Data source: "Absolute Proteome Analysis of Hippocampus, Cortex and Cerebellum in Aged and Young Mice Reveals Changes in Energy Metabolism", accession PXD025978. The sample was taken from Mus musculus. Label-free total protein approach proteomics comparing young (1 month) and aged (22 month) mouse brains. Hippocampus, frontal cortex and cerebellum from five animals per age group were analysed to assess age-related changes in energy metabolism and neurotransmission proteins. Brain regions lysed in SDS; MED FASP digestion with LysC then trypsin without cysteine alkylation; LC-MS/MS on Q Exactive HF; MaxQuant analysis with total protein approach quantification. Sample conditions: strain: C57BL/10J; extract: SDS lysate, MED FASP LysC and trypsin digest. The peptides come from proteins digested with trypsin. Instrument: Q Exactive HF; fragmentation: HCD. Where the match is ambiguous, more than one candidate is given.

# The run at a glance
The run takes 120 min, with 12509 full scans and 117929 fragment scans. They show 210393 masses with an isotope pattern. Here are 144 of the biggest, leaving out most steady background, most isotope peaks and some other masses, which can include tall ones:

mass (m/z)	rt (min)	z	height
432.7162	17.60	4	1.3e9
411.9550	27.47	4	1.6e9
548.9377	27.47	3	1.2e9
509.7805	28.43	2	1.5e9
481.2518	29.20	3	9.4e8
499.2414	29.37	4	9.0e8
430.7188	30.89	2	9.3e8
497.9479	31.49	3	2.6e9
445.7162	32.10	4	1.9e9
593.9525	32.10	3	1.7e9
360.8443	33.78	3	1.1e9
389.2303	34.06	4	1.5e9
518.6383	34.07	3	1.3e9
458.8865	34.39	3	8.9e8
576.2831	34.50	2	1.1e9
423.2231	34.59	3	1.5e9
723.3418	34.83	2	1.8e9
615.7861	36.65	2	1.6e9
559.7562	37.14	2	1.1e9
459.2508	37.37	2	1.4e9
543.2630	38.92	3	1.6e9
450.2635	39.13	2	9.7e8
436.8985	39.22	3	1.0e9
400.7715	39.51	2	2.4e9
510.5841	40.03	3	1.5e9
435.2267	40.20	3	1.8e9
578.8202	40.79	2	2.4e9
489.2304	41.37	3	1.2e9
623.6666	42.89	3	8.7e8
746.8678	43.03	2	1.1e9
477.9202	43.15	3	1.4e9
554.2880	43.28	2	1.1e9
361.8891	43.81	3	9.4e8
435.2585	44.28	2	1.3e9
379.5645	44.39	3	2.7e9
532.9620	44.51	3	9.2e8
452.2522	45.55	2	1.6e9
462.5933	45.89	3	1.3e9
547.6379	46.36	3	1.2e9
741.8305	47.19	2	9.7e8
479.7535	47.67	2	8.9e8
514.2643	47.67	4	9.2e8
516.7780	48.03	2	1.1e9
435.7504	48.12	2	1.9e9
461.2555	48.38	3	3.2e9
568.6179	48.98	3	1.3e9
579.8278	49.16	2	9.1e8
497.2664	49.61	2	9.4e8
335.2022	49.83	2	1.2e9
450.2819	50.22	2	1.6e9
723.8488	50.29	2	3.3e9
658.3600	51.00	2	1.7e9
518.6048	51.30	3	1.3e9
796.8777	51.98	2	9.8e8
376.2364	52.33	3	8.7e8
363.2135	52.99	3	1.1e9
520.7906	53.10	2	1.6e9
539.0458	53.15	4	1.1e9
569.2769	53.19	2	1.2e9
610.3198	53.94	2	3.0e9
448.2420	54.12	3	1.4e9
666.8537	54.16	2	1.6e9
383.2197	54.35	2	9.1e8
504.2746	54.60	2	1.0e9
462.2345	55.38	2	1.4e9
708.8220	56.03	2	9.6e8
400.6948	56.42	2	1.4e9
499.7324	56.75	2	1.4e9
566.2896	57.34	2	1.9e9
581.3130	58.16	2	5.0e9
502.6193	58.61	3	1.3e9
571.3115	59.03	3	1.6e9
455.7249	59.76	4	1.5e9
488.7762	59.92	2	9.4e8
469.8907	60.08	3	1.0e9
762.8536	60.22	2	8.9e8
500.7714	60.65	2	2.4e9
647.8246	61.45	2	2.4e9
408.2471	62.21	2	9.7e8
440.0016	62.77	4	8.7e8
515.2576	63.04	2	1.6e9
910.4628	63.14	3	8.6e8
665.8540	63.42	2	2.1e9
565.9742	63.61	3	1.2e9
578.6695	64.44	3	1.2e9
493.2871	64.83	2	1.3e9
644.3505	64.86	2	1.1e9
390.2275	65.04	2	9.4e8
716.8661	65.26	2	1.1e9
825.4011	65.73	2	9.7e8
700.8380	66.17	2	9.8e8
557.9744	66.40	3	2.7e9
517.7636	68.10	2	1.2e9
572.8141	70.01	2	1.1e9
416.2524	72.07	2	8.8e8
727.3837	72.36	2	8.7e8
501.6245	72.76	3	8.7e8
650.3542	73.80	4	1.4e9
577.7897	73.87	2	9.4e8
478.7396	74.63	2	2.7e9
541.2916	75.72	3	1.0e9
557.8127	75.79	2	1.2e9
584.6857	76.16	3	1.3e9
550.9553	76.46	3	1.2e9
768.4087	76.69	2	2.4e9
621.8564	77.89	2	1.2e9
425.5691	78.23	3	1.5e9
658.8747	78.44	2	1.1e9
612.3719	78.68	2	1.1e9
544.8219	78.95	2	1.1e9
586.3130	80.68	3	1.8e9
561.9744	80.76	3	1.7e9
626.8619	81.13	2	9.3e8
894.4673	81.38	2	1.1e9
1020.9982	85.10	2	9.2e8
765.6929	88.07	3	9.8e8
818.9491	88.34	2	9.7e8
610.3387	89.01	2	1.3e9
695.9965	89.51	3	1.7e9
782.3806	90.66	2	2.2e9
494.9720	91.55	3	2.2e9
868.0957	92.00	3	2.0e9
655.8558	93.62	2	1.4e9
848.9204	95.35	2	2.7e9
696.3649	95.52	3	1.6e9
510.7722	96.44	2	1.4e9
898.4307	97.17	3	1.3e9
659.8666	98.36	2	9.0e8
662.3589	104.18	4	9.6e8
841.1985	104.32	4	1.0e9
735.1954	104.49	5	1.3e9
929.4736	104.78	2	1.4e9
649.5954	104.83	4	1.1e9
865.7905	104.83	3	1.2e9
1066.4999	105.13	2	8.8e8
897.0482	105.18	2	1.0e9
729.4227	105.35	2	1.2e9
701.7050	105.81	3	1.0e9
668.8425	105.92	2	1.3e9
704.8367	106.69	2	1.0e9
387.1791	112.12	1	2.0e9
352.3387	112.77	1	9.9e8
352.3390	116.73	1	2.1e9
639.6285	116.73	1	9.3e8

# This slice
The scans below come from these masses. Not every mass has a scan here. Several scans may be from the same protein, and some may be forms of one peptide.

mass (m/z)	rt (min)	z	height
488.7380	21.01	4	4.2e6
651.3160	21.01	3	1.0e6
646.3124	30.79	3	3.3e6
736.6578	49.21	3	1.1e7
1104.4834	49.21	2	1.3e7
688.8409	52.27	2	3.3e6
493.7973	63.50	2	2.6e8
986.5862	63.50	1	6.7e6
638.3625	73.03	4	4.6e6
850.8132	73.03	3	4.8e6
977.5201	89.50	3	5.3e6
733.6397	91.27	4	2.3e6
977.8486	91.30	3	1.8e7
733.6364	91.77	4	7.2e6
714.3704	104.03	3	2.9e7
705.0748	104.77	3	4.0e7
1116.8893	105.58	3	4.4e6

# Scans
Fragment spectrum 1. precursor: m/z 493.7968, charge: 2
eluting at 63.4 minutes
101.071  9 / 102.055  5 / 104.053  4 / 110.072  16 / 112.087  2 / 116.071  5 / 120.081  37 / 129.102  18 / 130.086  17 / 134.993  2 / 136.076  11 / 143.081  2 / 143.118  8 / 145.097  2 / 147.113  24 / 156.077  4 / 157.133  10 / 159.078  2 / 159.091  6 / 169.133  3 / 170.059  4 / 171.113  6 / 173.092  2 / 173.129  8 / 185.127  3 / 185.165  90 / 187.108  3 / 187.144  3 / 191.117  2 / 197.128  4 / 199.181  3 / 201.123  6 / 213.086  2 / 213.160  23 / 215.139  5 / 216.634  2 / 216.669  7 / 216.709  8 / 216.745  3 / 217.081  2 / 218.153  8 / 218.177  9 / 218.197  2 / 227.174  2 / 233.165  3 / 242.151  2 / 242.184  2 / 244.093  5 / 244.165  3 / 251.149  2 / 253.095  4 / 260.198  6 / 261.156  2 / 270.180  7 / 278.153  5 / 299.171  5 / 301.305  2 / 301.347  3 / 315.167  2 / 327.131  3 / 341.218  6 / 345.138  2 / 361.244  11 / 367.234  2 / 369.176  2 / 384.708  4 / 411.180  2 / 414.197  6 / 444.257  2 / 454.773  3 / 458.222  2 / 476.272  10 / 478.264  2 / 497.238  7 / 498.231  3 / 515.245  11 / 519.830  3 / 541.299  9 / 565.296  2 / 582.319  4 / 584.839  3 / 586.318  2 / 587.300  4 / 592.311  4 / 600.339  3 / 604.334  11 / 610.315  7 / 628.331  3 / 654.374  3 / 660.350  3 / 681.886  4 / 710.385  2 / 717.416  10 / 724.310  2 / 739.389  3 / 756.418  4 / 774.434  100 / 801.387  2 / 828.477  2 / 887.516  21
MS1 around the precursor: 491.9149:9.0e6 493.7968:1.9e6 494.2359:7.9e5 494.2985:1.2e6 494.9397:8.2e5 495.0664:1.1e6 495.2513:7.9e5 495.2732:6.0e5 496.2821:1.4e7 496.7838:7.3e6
First choice: VLGLQDTIK
Confidence in the match: 0.99
Fragment ions: 774.434 (y7), 185.165 (a2), 147.113 (y1), 213.160 (b2), 887.516 (y8), 129.102 (y1-H2O), 130.086 (y1-NH3), 604.334 (y5), 361.244 (y3), 476.272 (y4), 717.416 (y6), 101.071 (immonium Q), 143.118 (internal LG-CO), 270.180 (b3), 171.113 (internal LG), 260.198 (y2), 414.197 (internal GLQD), 244.093 (internal QD), 299.171 (internal GLQ), 215.139 (internal TI), 587.300 (y5-NH3), 197.128 (internal TI-H2O), 756.418 (y7-H2O), 327.131 (internal QDT-H2O), 187.144 (internal TI-CO), 242.151 (internal LQ), 242.184 (a3), 458.222 (internal LQDT), 345.138 (internal QDT), 444.257 (y8²⁺), 217.081 (internal DT), 586.318 (y5-H2O)

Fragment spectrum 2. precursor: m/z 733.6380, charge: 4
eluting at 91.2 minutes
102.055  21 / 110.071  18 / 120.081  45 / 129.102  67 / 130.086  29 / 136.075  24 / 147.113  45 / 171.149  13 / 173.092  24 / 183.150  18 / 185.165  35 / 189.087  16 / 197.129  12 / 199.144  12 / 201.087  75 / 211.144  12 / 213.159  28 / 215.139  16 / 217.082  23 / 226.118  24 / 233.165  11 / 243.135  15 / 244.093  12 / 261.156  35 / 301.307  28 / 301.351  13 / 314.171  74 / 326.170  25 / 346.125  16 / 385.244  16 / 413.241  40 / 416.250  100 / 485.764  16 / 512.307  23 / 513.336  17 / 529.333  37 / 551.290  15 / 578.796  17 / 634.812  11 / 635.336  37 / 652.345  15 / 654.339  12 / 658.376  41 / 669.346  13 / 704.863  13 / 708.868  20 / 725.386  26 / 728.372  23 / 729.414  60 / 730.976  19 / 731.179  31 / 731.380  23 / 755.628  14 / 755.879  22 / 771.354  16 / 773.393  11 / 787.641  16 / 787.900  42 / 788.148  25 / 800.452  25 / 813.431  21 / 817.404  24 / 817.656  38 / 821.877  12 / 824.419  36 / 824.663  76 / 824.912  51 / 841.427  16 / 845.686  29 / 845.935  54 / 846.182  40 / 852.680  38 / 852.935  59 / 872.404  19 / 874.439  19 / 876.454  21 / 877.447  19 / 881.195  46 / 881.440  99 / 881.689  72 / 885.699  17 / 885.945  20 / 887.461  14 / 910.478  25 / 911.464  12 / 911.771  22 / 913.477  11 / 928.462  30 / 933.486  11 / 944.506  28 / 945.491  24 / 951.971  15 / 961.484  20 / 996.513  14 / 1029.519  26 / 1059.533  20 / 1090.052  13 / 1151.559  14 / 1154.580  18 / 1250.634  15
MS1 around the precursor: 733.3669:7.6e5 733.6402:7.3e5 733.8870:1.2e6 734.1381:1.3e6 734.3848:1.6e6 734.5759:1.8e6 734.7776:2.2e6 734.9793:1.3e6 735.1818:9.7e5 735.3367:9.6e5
First choice: AELVVIEDAATPREPAPLN[+0.9840]GSAAELPATK
Confidence in the match: 0.95
Fragment ions: 416.250 (y4), 201.087 (b2), 314.171 (b3), 129.102 (y1-H2O), 729.414 (y7), 147.113 (y1), 787.900 (b15-NH3²⁺), 658.376 (y6), 413.241 (b4), 635.336 (y13²⁺), 529.333 (y5), 130.086 (y1-NH3), 944.506 (y10), 800.452 (y8), 326.170 (internal PLN[+0.9840]), 910.478 (y18²⁺), 173.092 (a2), 512.307 (b5), 102.055 (immonium E), 1059.533 (y11), 385.244 (a4), 551.290 (internal PREPA)

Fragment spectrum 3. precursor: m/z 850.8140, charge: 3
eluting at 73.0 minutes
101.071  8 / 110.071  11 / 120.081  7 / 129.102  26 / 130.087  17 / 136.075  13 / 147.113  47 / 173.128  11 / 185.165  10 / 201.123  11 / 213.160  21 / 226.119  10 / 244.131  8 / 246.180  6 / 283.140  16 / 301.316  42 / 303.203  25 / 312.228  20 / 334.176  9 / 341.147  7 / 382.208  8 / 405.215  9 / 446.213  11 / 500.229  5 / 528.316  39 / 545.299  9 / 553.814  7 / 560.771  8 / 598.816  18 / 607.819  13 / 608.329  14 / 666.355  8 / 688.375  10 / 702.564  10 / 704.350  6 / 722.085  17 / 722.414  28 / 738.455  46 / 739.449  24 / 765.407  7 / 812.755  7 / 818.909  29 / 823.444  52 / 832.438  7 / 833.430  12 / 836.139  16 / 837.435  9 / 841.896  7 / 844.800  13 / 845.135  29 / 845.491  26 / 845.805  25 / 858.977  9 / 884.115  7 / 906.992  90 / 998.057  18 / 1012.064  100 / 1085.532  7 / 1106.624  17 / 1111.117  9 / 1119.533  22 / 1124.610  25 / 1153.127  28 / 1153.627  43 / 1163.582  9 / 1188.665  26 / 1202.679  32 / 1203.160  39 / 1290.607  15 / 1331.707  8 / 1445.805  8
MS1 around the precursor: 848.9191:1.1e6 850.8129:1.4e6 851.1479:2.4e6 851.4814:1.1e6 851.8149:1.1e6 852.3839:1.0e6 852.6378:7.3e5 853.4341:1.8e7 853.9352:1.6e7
First choice: VTGETRVLSSTTVLPRDPLPQGVK
Confidence in the match: 0.90
Fragment ions: 1012.064 (b19²⁺), 906.992 (b17²⁺), 147.113 (y1), 738.455 (y7), 1153.627 (b22²⁺ M+1), 528.316 (y5), 1202.679 (b23²⁺), 845.135 (parent-NH3³⁺), 1153.127 (b22²⁺), 129.102 (y1-H2O), 303.203 (y3), 1124.610 (b21²⁺), 213.160 (internal VL), 130.087 (y1-NH3), 1106.624 (y10), 283.140 (internal PQG), 844.800 (parent-H2O³⁺), 607.819 (b12-H2O²⁺), 201.123 (b2), 173.128 (a2), 185.165 (internal VL-CO), 226.119 (internal PQ), 545.299 (y10-NH3²⁺), 1331.707 (b13), 382.208 (internal PQGV), 666.355 (b13²⁺), 101.071 (immonium Q), 553.814 (y10²⁺), 246.180 (y2)

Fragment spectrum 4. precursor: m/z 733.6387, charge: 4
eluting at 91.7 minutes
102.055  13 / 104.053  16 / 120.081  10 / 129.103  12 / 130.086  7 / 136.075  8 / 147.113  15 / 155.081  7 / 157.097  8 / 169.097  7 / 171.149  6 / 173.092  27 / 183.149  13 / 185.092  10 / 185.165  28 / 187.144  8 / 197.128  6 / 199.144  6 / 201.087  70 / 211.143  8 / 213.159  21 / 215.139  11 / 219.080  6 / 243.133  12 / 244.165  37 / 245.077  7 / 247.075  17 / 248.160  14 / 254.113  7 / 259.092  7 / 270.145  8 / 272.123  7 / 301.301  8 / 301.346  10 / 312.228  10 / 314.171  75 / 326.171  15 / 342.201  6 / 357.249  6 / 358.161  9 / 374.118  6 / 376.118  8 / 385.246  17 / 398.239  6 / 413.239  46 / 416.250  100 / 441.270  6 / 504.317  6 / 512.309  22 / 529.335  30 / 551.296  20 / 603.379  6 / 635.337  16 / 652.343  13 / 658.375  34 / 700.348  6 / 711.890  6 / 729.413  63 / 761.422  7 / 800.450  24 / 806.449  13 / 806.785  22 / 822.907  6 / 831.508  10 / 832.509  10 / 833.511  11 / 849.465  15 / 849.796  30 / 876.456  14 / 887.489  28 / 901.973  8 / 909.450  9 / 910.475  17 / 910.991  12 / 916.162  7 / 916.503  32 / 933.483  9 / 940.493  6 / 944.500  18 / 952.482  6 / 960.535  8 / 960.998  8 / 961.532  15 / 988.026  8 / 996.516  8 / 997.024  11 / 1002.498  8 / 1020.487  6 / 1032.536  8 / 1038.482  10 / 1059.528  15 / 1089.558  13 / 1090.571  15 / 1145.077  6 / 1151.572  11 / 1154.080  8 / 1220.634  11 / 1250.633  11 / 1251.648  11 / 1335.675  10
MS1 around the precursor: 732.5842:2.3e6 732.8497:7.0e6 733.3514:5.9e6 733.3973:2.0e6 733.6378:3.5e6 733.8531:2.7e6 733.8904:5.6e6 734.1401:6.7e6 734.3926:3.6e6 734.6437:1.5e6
Same precursor as scan 2. Recurring here: that scan's y5, y6, y7, y8, y10, y11, y13²⁺ and y18²⁺.
First choice: AELVVIEDAATPREPAPLN[+0.9840]GSAAELPATK
Confidence in the match: 0.99
Fragment ions: 416.250 (y4), 314.171 (b3), 201.087 (b2), 729.413 (y7), 413.239 (b4), 658.375 (y6), 529.335 (y5), 185.165 (internal LV-CO), 887.489 (y9), 173.092 (a2), 800.450 (y8), 512.309 (b5), 213.159 (internal LV), 551.296 (internal PREPA), 944.500 (y10), 385.246 (a4), 910.475 (y18²⁺), 635.337 (y13²⁺), 147.113 (y1), 1059.528 (y11), 326.171 (internal PLN[+0.9840]), 248.160 (y2), 102.055 (immonium E), 183.149 (internal PL-CO), 1089.558 (y22²⁺), 243.133 (internal EL), 129.103 (y1-H2O), 1251.648 (y13-H2O), 997.024 (y20²⁺ M+1), 215.139 (internal EL-CO), 312.228 (internal LVV), 358.161 (internal IED), 211.143 (internal PL), 960.998 (y19²⁺), 1154.080 (y23²⁺), 901.973 (y18-NH3²⁺), 270.145 (internal ATP), 996.516 (y20²⁺), 254.113 (internal AAE-H2O), 245.077 (internal ED), 272.123 (internal AAE), 130.086 (y1-NH3), 169.097 (internal PA), 940.493 (b9), 952.482 (y19-NH3²⁺), 342.201 (internal ELV), 398.239 (y4-H2O), 171.149 (internal VV-CO), 441.270 (internal ELVV), 1145.077 (y23-H2O²⁺), 199.144 (internal VV)

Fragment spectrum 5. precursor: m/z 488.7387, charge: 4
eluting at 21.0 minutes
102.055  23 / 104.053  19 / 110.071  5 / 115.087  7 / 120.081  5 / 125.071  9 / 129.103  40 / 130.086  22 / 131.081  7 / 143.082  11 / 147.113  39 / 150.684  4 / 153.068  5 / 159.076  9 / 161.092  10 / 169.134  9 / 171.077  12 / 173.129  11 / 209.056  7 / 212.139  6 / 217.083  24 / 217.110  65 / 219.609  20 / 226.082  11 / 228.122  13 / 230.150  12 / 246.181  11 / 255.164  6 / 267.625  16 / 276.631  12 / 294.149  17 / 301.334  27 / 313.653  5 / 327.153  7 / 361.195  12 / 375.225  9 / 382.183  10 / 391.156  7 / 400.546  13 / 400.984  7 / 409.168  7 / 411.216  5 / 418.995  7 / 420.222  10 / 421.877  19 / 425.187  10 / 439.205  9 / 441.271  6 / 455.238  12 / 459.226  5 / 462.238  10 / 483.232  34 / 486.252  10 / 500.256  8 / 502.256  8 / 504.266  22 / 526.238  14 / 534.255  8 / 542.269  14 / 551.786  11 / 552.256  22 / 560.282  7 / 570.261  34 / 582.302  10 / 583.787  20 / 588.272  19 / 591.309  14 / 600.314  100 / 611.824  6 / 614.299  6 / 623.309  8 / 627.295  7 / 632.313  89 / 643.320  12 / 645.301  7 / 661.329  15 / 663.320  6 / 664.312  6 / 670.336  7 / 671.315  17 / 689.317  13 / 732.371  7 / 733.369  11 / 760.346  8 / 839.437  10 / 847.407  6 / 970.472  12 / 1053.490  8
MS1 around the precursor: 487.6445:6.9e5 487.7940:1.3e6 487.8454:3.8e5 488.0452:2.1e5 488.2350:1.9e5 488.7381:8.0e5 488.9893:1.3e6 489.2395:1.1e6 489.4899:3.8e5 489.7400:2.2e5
First choice: ENRTSTPVRSPGGSTMM[+15.9949]K
Confidence in the match: 0.90
Alternatives: ENRTSTPVRSPGGSTM[+15.9949]MK 0.05
Fragment ions (best match): 600.314 (y12-CH4SO²⁺), 632.313 (y12²⁺), 129.103 (y1-H2O), 147.113 (y1), 483.232 (b4-H2O), 570.261 (b5-H2O), 102.055 (a1), 130.086 (y1-NH3), 583.787 (y11²⁺), 588.272 (b5), 421.877 (y12³⁺), 104.053 (immonium M), 671.315 (b6-H2O), 294.149 (y2), 661.329 (b13-H2O²⁺), 526.238 (y4), 689.317 (b6), 230.150 (y2-CH4SO), 551.786 (y11-CH4SO²⁺), 226.082 (b2-H2O), 382.183 (b3-H2O), 462.238 (y4-CH4SO), 425.187 (y3), 534.255 (y10²⁺), 623.309 (y12-H2O²⁺), 502.256 (y10-CH4SO²⁺), 670.336 (b13²⁺), 560.282 (a5)

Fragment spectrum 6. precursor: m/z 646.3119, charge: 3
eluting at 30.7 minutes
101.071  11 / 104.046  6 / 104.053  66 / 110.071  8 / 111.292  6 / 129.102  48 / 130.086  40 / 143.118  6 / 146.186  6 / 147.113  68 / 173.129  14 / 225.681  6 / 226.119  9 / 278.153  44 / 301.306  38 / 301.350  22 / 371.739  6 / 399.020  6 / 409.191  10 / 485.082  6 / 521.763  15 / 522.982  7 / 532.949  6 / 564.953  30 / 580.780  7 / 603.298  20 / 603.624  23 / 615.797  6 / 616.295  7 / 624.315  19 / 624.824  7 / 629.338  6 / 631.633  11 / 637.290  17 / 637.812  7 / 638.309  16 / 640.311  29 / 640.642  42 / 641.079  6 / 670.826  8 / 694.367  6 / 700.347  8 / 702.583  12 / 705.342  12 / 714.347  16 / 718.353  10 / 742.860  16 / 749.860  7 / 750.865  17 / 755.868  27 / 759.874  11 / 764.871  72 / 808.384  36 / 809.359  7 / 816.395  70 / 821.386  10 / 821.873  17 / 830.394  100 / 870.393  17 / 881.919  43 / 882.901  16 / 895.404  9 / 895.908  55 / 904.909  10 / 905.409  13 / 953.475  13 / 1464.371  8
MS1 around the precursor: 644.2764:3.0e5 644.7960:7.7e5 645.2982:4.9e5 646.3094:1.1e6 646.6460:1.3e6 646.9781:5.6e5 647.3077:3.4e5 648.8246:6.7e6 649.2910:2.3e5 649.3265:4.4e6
First choice: EN[+0.9840]RTSTPVRSPGGSTMMK
Confidence in the match: 0.90
Fragment ions: 830.394 (b16²⁺), 764.871 (b15²⁺), 147.113 (y1), 104.053 (immonium M), 895.908 (b17²⁺), 129.102 (y1-H2O), 278.153 (y2), 640.642 (parent-NH3³⁺), 130.086 (y1-NH3), 808.384 (y8), 564.953 (y16³⁺), 640.311 (parent-H2O³⁺), 755.868 (b15-H2O²⁺), 603.298 (y17³⁺), 624.315 (y12²⁺), 821.873 (b16-NH3²⁺), 714.347 (b14²⁺), 521.763 (b9²⁺), 705.342 (b14-H2O²⁺), 759.874 (y15-H2O²⁺), 821.386 (b16-H2O²⁺), 718.353 (y14²⁺), 409.191 (y3), 895.404 (y9), 670.826 (b13²⁺), 616.295 (y12-NH3²⁺ M+1), 615.797 (y12-NH3²⁺)

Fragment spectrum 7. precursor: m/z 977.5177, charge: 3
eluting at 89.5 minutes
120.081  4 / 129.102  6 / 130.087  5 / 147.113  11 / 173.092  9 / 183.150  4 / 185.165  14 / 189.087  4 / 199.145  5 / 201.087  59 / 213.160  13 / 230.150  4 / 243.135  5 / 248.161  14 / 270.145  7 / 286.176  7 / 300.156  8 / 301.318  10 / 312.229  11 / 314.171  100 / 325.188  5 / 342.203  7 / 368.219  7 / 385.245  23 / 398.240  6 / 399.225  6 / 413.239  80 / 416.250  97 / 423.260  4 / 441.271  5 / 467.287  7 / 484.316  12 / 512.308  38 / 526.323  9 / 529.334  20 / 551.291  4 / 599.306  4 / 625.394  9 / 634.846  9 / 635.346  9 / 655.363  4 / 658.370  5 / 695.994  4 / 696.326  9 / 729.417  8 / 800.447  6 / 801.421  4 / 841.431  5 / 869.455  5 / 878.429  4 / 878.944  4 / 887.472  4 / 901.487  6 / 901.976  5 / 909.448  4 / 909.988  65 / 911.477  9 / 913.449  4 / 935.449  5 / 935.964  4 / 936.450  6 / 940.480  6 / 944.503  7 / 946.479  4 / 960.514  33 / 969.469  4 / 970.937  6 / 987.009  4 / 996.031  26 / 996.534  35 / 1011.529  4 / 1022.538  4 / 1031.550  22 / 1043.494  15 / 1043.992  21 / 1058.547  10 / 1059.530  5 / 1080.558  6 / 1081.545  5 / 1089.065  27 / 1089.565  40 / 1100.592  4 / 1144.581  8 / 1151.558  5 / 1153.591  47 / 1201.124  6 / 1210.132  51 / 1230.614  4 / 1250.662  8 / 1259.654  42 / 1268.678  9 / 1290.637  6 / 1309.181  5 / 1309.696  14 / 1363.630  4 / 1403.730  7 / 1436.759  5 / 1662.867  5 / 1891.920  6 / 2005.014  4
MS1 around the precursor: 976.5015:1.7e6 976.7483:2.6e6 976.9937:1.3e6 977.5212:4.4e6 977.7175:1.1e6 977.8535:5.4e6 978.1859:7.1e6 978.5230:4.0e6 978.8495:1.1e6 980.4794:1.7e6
Relative to scan 2, this peptide measures about 0.99 Da lighter. Shared peaks include that scan's b5, y1, y4, y5, y6, y7, y8 and y10. Moved by the same mass, divided by the ion's charge: that scan's y11 to 1058.547, y13²⁺ to 634.846, y18²⁺ to 909.988.
First choice: AELVVIEDAATPREPAPLNGSAAELPATK
Confidence in the match: 0.99
Fragment ions: 314.171 (b3), 416.250 (y4), 413.239 (b4), 909.988 (y18²⁺), 201.087 (b2), 1210.132 (y24²⁺), 1153.591 (y23²⁺), 1259.654 (y25²⁺), 1089.565 (y22²⁺ M+1), 512.308 (b5), 996.534 (y20²⁺ M+1), 960.514 (y19²⁺), 1089.065 (y22²⁺), 996.031 (y20²⁺), 385.245 (a4), 1031.550 (y21²⁺), 529.334 (y5), 185.165 (internal LV-CO), 248.161 (y2), 213.160 (internal LV), 484.316 (a5), 312.229 (internal LVV), 147.113 (y1), 1058.547 (y11), 1268.678 (y13), 635.346 (y13²⁺ M+1), 634.846 (y13²⁺), 173.092 (a2), 625.394 (b6), 729.417 (y7), 1144.581 (y23-H2O²⁺), 1250.662 (y13-H2O), 944.503 (y10), 342.203 (internal ELV), 270.145 (internal ATP), 286.176 (a3), 399.225 (y4-NH3), 1201.124 (y24-H2O²⁺), 398.240 (y4-H2O), 1080.558 (y22-NH3²⁺), 800.447 (y8), 129.102 (y1-H2O), 658.370 (y6), 1436.759 (y15), 325.188 (internal PLN), 1662.867 (b16), 441.271 (internal ELVV), 869.455 (b8), 199.145 (internal VV), 130.087 (y1-NH3), 1309.181 (y26²⁺), 243.135 (internal EL), 1022.538 (b20²⁺), 230.150 (y2-H2O), 1011.529 (b10), 551.291 (internal PREPA)

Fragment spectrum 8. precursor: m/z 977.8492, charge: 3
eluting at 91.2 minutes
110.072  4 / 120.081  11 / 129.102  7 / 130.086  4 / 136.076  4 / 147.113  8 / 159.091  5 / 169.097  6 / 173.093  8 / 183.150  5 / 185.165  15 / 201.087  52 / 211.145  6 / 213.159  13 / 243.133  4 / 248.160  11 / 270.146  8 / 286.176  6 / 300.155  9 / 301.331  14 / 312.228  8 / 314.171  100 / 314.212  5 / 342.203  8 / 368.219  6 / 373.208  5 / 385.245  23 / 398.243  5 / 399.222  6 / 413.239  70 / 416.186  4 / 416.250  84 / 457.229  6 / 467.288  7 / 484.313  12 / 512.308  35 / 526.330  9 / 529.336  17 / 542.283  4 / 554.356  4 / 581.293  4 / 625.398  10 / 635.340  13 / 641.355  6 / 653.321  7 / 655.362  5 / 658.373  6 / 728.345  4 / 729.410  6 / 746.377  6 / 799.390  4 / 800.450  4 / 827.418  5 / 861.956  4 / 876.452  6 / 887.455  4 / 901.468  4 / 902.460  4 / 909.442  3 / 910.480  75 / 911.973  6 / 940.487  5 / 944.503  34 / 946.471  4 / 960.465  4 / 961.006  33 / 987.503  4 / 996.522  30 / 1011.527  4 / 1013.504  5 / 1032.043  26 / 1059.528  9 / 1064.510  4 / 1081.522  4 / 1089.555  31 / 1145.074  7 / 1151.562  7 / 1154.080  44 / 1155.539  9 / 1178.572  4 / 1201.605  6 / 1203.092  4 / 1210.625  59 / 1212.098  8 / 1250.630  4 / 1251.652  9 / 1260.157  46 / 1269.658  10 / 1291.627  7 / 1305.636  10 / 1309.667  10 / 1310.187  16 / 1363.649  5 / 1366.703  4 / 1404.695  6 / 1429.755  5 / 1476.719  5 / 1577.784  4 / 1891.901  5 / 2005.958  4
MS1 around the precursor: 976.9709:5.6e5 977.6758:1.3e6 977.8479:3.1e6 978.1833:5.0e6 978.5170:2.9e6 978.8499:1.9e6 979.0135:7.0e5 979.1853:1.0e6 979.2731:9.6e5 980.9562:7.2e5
The same neutral mass as scan 4, at another charge. The peaks in common include scan 4's y10, y11, y13²⁺, y18²⁺, y19²⁺, y20²⁺, y22²⁺ and y23²⁺.
First choice: AELVVIEDAATPREPAPLN[+0.9840]GSAAELPATK
Confidence in the match: 0.99
Fragment ions: 314.171 (b3), 416.250 (y4), 910.480 (y18²⁺), 413.239 (b4), 1210.625 (y24²⁺), 201.087 (b2), 1260.157 (y25²⁺), 1154.080 (y23²⁺), 512.308 (b5), 944.503 (y10), 961.006 (y19²⁺), 1089.555 (y22²⁺), 996.522 (y20²⁺), 1032.043 (y21²⁺), 385.245 (a4), 529.336 (y5), 185.165 (internal LV-CO), 635.340 (y13²⁺), 213.159 (internal LV), 484.313 (a5), 248.160 (y2), 625.398 (b6), 1269.658 (y13), 1251.652 (y13-H2O), 1059.528 (y11), 270.146 (internal ATP), 147.113 (y1), 312.228 (internal LVV), 173.093 (a2), 342.203 (internal ELV), 1145.074 (y23-H2O²⁺), 129.102 (y1-H2O), 286.176 (a3), 399.222 (y4-NH3), 658.373 (y6), 729.410 (y7), 211.145 (internal PL), 1201.605 (y24-H2O²⁺), 169.097 (internal PA), 641.355 (y6-NH3), 457.229 (internal VIED), 183.150 (internal PL-CO), 940.487 (b9), 398.243 (y4-H2O), 243.133 (internal EL), 861.956 (y17²⁺), 1011.527 (b10), 901.468 (y18-H2O²⁺), 800.450 (y8), 130.086 (y1-NH3)

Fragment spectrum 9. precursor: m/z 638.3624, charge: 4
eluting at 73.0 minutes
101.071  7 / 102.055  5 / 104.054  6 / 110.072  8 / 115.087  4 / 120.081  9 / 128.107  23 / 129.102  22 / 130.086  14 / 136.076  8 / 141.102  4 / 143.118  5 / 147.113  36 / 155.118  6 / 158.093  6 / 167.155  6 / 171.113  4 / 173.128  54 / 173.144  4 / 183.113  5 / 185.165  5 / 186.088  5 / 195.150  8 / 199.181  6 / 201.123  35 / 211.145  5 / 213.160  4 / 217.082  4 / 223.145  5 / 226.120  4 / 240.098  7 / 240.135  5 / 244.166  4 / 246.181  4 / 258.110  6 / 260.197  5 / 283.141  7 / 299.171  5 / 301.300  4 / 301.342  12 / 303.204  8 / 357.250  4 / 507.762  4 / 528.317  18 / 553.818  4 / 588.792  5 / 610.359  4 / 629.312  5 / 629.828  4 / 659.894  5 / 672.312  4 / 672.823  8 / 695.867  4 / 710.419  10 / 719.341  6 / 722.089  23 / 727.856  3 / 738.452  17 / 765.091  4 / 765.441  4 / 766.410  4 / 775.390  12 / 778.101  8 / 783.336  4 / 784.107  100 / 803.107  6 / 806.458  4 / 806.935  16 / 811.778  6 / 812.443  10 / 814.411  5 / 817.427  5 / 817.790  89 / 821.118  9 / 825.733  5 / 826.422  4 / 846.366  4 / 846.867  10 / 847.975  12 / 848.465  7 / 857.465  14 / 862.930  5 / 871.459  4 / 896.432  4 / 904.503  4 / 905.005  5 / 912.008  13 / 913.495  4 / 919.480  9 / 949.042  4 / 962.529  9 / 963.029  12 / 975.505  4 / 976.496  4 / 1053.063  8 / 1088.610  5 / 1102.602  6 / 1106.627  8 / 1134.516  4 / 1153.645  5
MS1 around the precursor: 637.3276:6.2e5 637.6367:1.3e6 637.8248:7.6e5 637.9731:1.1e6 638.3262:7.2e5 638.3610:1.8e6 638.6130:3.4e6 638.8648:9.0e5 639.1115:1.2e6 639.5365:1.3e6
The same neutral mass as scan 3, at another charge and at about the same time. Recurring here: that scan's b2, y1, y2, y3, y5, y7, y10 and y10²⁺.
First choice: VTGETRVLSSTTVLPRDPLPQGVK
Confidence in the match: 0.99
Fragment ions: 784.107 (y22³⁺), 817.790 (y23³⁺), 173.128 (a2), 147.113 (y1), 201.123 (b2), 722.089 (y20³⁺), 129.102 (y1-H2O), 528.317 (y5), 738.452 (y7), 130.086 (y1-NH3), 847.975 (y16²⁺), 710.419 (y13²⁺), 303.204 (y3), 1106.627 (y10), 283.141 (internal PQG), 101.071 (immonium Q), 158.093 (internal QG-CO), 102.055 (immonium E), 211.145 (internal LP), 183.113 (b2-H2O), 186.088 (internal QG), 659.894 (y12²⁺), 185.165 (internal VL-CO), 240.135 (b3-H2O), 1088.610 (y10-H2O), 553.818 (y10²⁺), 213.160 (internal VL), 226.120 (internal PQ), 246.181 (y2), 765.091 (y21³⁺), 610.359 (y11²⁺)

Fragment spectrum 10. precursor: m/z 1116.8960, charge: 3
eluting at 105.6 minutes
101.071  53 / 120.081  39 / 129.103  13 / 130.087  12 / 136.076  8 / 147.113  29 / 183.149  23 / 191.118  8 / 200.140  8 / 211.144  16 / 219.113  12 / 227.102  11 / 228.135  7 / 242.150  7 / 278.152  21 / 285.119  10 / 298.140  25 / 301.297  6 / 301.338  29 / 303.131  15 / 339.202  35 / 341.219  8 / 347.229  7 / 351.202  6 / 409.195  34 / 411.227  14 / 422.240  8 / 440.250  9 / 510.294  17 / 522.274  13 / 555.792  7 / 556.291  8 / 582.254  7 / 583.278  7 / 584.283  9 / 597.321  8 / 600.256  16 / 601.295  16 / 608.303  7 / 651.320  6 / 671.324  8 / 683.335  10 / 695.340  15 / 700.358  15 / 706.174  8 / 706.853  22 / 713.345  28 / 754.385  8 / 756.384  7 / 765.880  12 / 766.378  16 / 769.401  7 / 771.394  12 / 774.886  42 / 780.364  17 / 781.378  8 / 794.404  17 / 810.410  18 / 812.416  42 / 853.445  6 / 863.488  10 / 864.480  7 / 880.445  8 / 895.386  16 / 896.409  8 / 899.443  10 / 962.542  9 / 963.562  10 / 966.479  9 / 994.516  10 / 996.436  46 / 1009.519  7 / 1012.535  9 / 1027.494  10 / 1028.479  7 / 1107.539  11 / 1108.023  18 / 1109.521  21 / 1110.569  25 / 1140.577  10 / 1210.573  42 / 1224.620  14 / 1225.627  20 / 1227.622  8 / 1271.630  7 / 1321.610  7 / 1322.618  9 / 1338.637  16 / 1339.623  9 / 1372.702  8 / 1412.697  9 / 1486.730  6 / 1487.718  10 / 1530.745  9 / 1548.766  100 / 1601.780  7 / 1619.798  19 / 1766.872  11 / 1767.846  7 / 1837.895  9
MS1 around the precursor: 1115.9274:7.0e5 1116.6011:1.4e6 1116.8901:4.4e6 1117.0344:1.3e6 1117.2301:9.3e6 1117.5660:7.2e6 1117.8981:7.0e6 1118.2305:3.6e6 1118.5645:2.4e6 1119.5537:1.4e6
First choice: SSQPEALVSLTNNAVAFAPLQTLTDEEIMMK
Confidence in the match: 0.99
Fragment ions: 1548.766 (y13), 101.071 (immonium Q), 996.436 (y8), 774.886 (y13²⁺), 812.416 (b8), 1210.573 (y10), 120.081 (immonium F), 339.202 (internal PLQ), 409.195 (y3), 147.113 (y1), 713.345 (b7), 298.140 (internal PEA), 183.149 (internal PL-CO), 278.152 (y2), 1109.521 (y9), 1225.627 (y22²⁺), 1619.798 (y14), 810.410 (y14²⁺), 510.294 (internal PEALV), 794.404 (b8-H2O), 780.364 (y6), 600.256 (b6), 766.378 (y13-NH3²⁺), 1338.637 (y11), 211.144 (internal PL), 895.386 (y7), 303.131 (b3), 695.340 (b7-H2O), 411.227 (internal PEAL), 129.103 (y1-H2O), 522.274 (y4), 130.087 (y1-NH3), 219.113 (internal AF), 765.880 (y13-H2O²⁺), 227.102 (internal PE), 1766.872 (y15), 285.119 (b3-H2O), 899.443 (b9), 994.516 (b10-H2O), 1012.535 (b10), 440.250 (internal PLQT), 1837.895 (y16), 1322.618 (y11-NH3 M+1), 1412.697 (b14), 1530.745 (y13-H2O), 191.118 (internal AF-CO), 1227.622 (b12), 597.321 (internal PEALVS), 582.254 (b6-H2O), 242.150 (internal LQ), 1601.780 (y14-H2O), 1321.610 (y11-NH3), 651.320 (y5)

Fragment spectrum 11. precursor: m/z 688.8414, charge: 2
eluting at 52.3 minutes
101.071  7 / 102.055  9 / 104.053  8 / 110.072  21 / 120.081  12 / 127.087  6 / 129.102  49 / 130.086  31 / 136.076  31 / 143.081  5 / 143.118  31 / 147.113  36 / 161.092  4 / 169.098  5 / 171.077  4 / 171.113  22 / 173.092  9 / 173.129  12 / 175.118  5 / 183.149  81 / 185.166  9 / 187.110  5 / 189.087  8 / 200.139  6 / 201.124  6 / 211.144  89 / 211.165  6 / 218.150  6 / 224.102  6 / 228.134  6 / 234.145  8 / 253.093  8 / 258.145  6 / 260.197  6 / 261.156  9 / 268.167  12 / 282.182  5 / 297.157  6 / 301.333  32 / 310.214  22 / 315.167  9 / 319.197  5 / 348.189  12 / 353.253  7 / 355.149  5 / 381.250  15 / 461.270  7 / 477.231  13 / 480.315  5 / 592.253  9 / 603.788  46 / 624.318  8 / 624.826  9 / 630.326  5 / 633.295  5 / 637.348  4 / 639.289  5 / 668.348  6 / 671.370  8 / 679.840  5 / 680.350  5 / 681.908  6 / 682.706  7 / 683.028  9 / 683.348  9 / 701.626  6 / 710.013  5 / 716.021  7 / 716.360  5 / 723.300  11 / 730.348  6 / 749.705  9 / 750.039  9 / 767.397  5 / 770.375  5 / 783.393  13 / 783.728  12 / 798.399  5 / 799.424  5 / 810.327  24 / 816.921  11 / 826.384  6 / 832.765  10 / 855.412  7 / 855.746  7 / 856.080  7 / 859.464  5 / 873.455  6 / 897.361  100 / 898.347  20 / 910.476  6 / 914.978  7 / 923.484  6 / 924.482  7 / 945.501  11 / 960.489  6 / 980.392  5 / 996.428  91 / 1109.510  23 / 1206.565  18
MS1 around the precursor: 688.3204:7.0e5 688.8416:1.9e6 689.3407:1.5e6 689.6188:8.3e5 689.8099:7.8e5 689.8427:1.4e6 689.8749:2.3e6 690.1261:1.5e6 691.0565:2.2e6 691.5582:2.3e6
First choice: VAPLVSSMDENSK
Confidence in the match: 0.99
Fragment ions: 897.361 (y8), 996.428 (y9), 129.102 (y1-H2O), 603.788 (y11²⁺), 147.113 (y1), 130.086 (y1-NH3), 143.118 (a2), 810.327 (y7), 1109.510 (y10), 310.214 (internal PLV), 171.113 (b2), 1206.565 (y11), 381.250 (b4), 477.231 (y4), 348.189 (y3), 268.167 (b3), 723.300 (y6), 592.253 (y5), 102.055 (immonium E), 104.053 (immonium M), 234.145 (y2), 353.253 (a4), 679.840 (parent-H2O²⁺), 282.182 (internal APL), 480.315 (b5)

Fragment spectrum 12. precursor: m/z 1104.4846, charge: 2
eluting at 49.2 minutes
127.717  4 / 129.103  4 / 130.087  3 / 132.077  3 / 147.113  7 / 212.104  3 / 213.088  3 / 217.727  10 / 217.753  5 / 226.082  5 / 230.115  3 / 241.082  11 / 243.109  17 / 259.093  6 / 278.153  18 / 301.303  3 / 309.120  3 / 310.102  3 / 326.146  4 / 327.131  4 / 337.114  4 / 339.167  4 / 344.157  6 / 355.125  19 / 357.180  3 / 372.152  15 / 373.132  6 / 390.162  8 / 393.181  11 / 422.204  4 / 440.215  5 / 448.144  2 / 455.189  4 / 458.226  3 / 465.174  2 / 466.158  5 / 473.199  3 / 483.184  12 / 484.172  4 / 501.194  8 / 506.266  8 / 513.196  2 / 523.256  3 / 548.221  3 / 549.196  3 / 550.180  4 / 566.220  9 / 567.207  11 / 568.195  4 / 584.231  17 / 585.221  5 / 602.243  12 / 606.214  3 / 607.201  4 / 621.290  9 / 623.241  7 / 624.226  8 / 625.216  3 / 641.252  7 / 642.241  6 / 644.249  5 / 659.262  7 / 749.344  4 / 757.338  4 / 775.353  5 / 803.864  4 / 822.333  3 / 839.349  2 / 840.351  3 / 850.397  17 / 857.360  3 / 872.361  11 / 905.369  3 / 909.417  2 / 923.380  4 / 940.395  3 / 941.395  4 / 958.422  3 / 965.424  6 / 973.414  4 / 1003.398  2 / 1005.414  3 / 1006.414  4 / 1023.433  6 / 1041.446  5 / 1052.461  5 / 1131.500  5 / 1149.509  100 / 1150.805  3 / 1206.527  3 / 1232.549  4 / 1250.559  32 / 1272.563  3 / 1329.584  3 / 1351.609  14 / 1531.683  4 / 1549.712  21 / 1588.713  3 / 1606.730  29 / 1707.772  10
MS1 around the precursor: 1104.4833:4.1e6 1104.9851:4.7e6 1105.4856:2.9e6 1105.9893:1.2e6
First choice: EENQTGPTTTPSDTQDLDMK
Confidence in the match: 0.99
Fragment ions: 1149.509 (y10), 1250.559 (y11), 1606.730 (y15), 1549.712 (y14), 355.125 (b3-H2O), 278.153 (y2), 243.109 (internal NQ), 850.397 (y7), 584.231 (b5-H2O), 372.152 (internal ENQ), 1351.609 (y12), 602.243 (b5), 483.184 (b4-H2O), 241.082 (b2-H2O), 393.181 (y3), 1707.772 (y16), 621.290 (y5), 506.266 (y4), 501.194 (b4), 147.113 (y1), 641.252 (b6-H2O), 659.262 (b6), 259.093 (b2), 965.424 (y8), 642.241 (b6-NH3), 344.157 (internal NQT), 373.132 (b3), 585.221 (b5-NH3), 1131.500 (y10-H2O), 1052.461 (y9), 775.353 (y14²⁺), 1041.446 (b10-H2O), 644.249 (internal PSDTQD), 326.146 (internal NQT-H2O), 129.103 (y1-H2O), 749.344 (y6), 484.172 (b4-NH3), 1232.549 (y11-H2O), 941.395 (b9-NH3), 1531.683 (y14-H2O), 803.864 (y15²⁺), 958.422 (b9), 230.115 (internal QT), 857.360 (b8), 940.395 (b9-H2O), 1588.713 (y15-H2O), 212.104 (internal QT-H2O), 473.199 (a4), 840.351 (b8-H2O M+1), 130.087 (y1-NH3), 458.226 (internal TQDL), 839.349 (b8-H2O), 909.417 (y17-H2O²⁺)

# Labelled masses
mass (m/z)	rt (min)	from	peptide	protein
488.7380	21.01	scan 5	ENRTSTPVRSPGGSTMM[+15.9949]K (site uncertain)	Palm
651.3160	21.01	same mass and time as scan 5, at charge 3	ENRTSTPVRSPGGSTMM[+15.9949]K (site uncertain)	Palm
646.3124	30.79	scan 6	EN[+0.9840]RTSTPVRSPGGSTMMK	Palm
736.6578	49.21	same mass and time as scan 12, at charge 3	EENQTGPTTTPSDTQDLDMK	Palm
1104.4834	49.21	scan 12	EENQTGPTTTPSDTQDLDMK	Palm
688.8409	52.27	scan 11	VAPLVSSMDENSK	Acadsb
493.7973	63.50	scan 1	VLGLQDTIK	Palm
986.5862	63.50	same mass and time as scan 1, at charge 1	VLGLQDTIK	Palm
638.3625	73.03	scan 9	VTGETRVLSSTTVLPRDPLPQGVK	Palm
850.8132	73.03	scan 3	VTGETRVLSSTTVLPRDPLPQGVK	Palm
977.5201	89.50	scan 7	AELVVIEDAATPREPAPLNGSAAELPATK	Palm
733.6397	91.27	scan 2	AELVVIEDAATPREPAPLN[+0.9840]GSAAELPATK	Palm
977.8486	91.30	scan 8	AELVVIEDAATPREPAPLN[+0.9840]GSAAELPATK	Palm
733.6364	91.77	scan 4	AELVVIEDAATPREPAPLN[+0.9840]GSAAELPATK	Palm
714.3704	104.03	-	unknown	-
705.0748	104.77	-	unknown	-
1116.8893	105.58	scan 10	SSQPEALVSLTNNAVAFAPLQTLTDEEIMMK	Acadsb

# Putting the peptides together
- Scans 1, 2, 3, 4, 5, 6, 7, 8, 9 and 12: 5 peptides of Paralemmin-1 (Palm, Q9Z0P4). These scans cover residues 148-165, 180-203 and 316-373 of its 383 residues.
- Scans 10 and 11: 2 peptides of Short/branched chain specific acyl-CoA dehydrogenase, mitochondrial (Acadsb, Q9DBL1). These scans cover residues 35-65 and 76-88 of its 432 residues.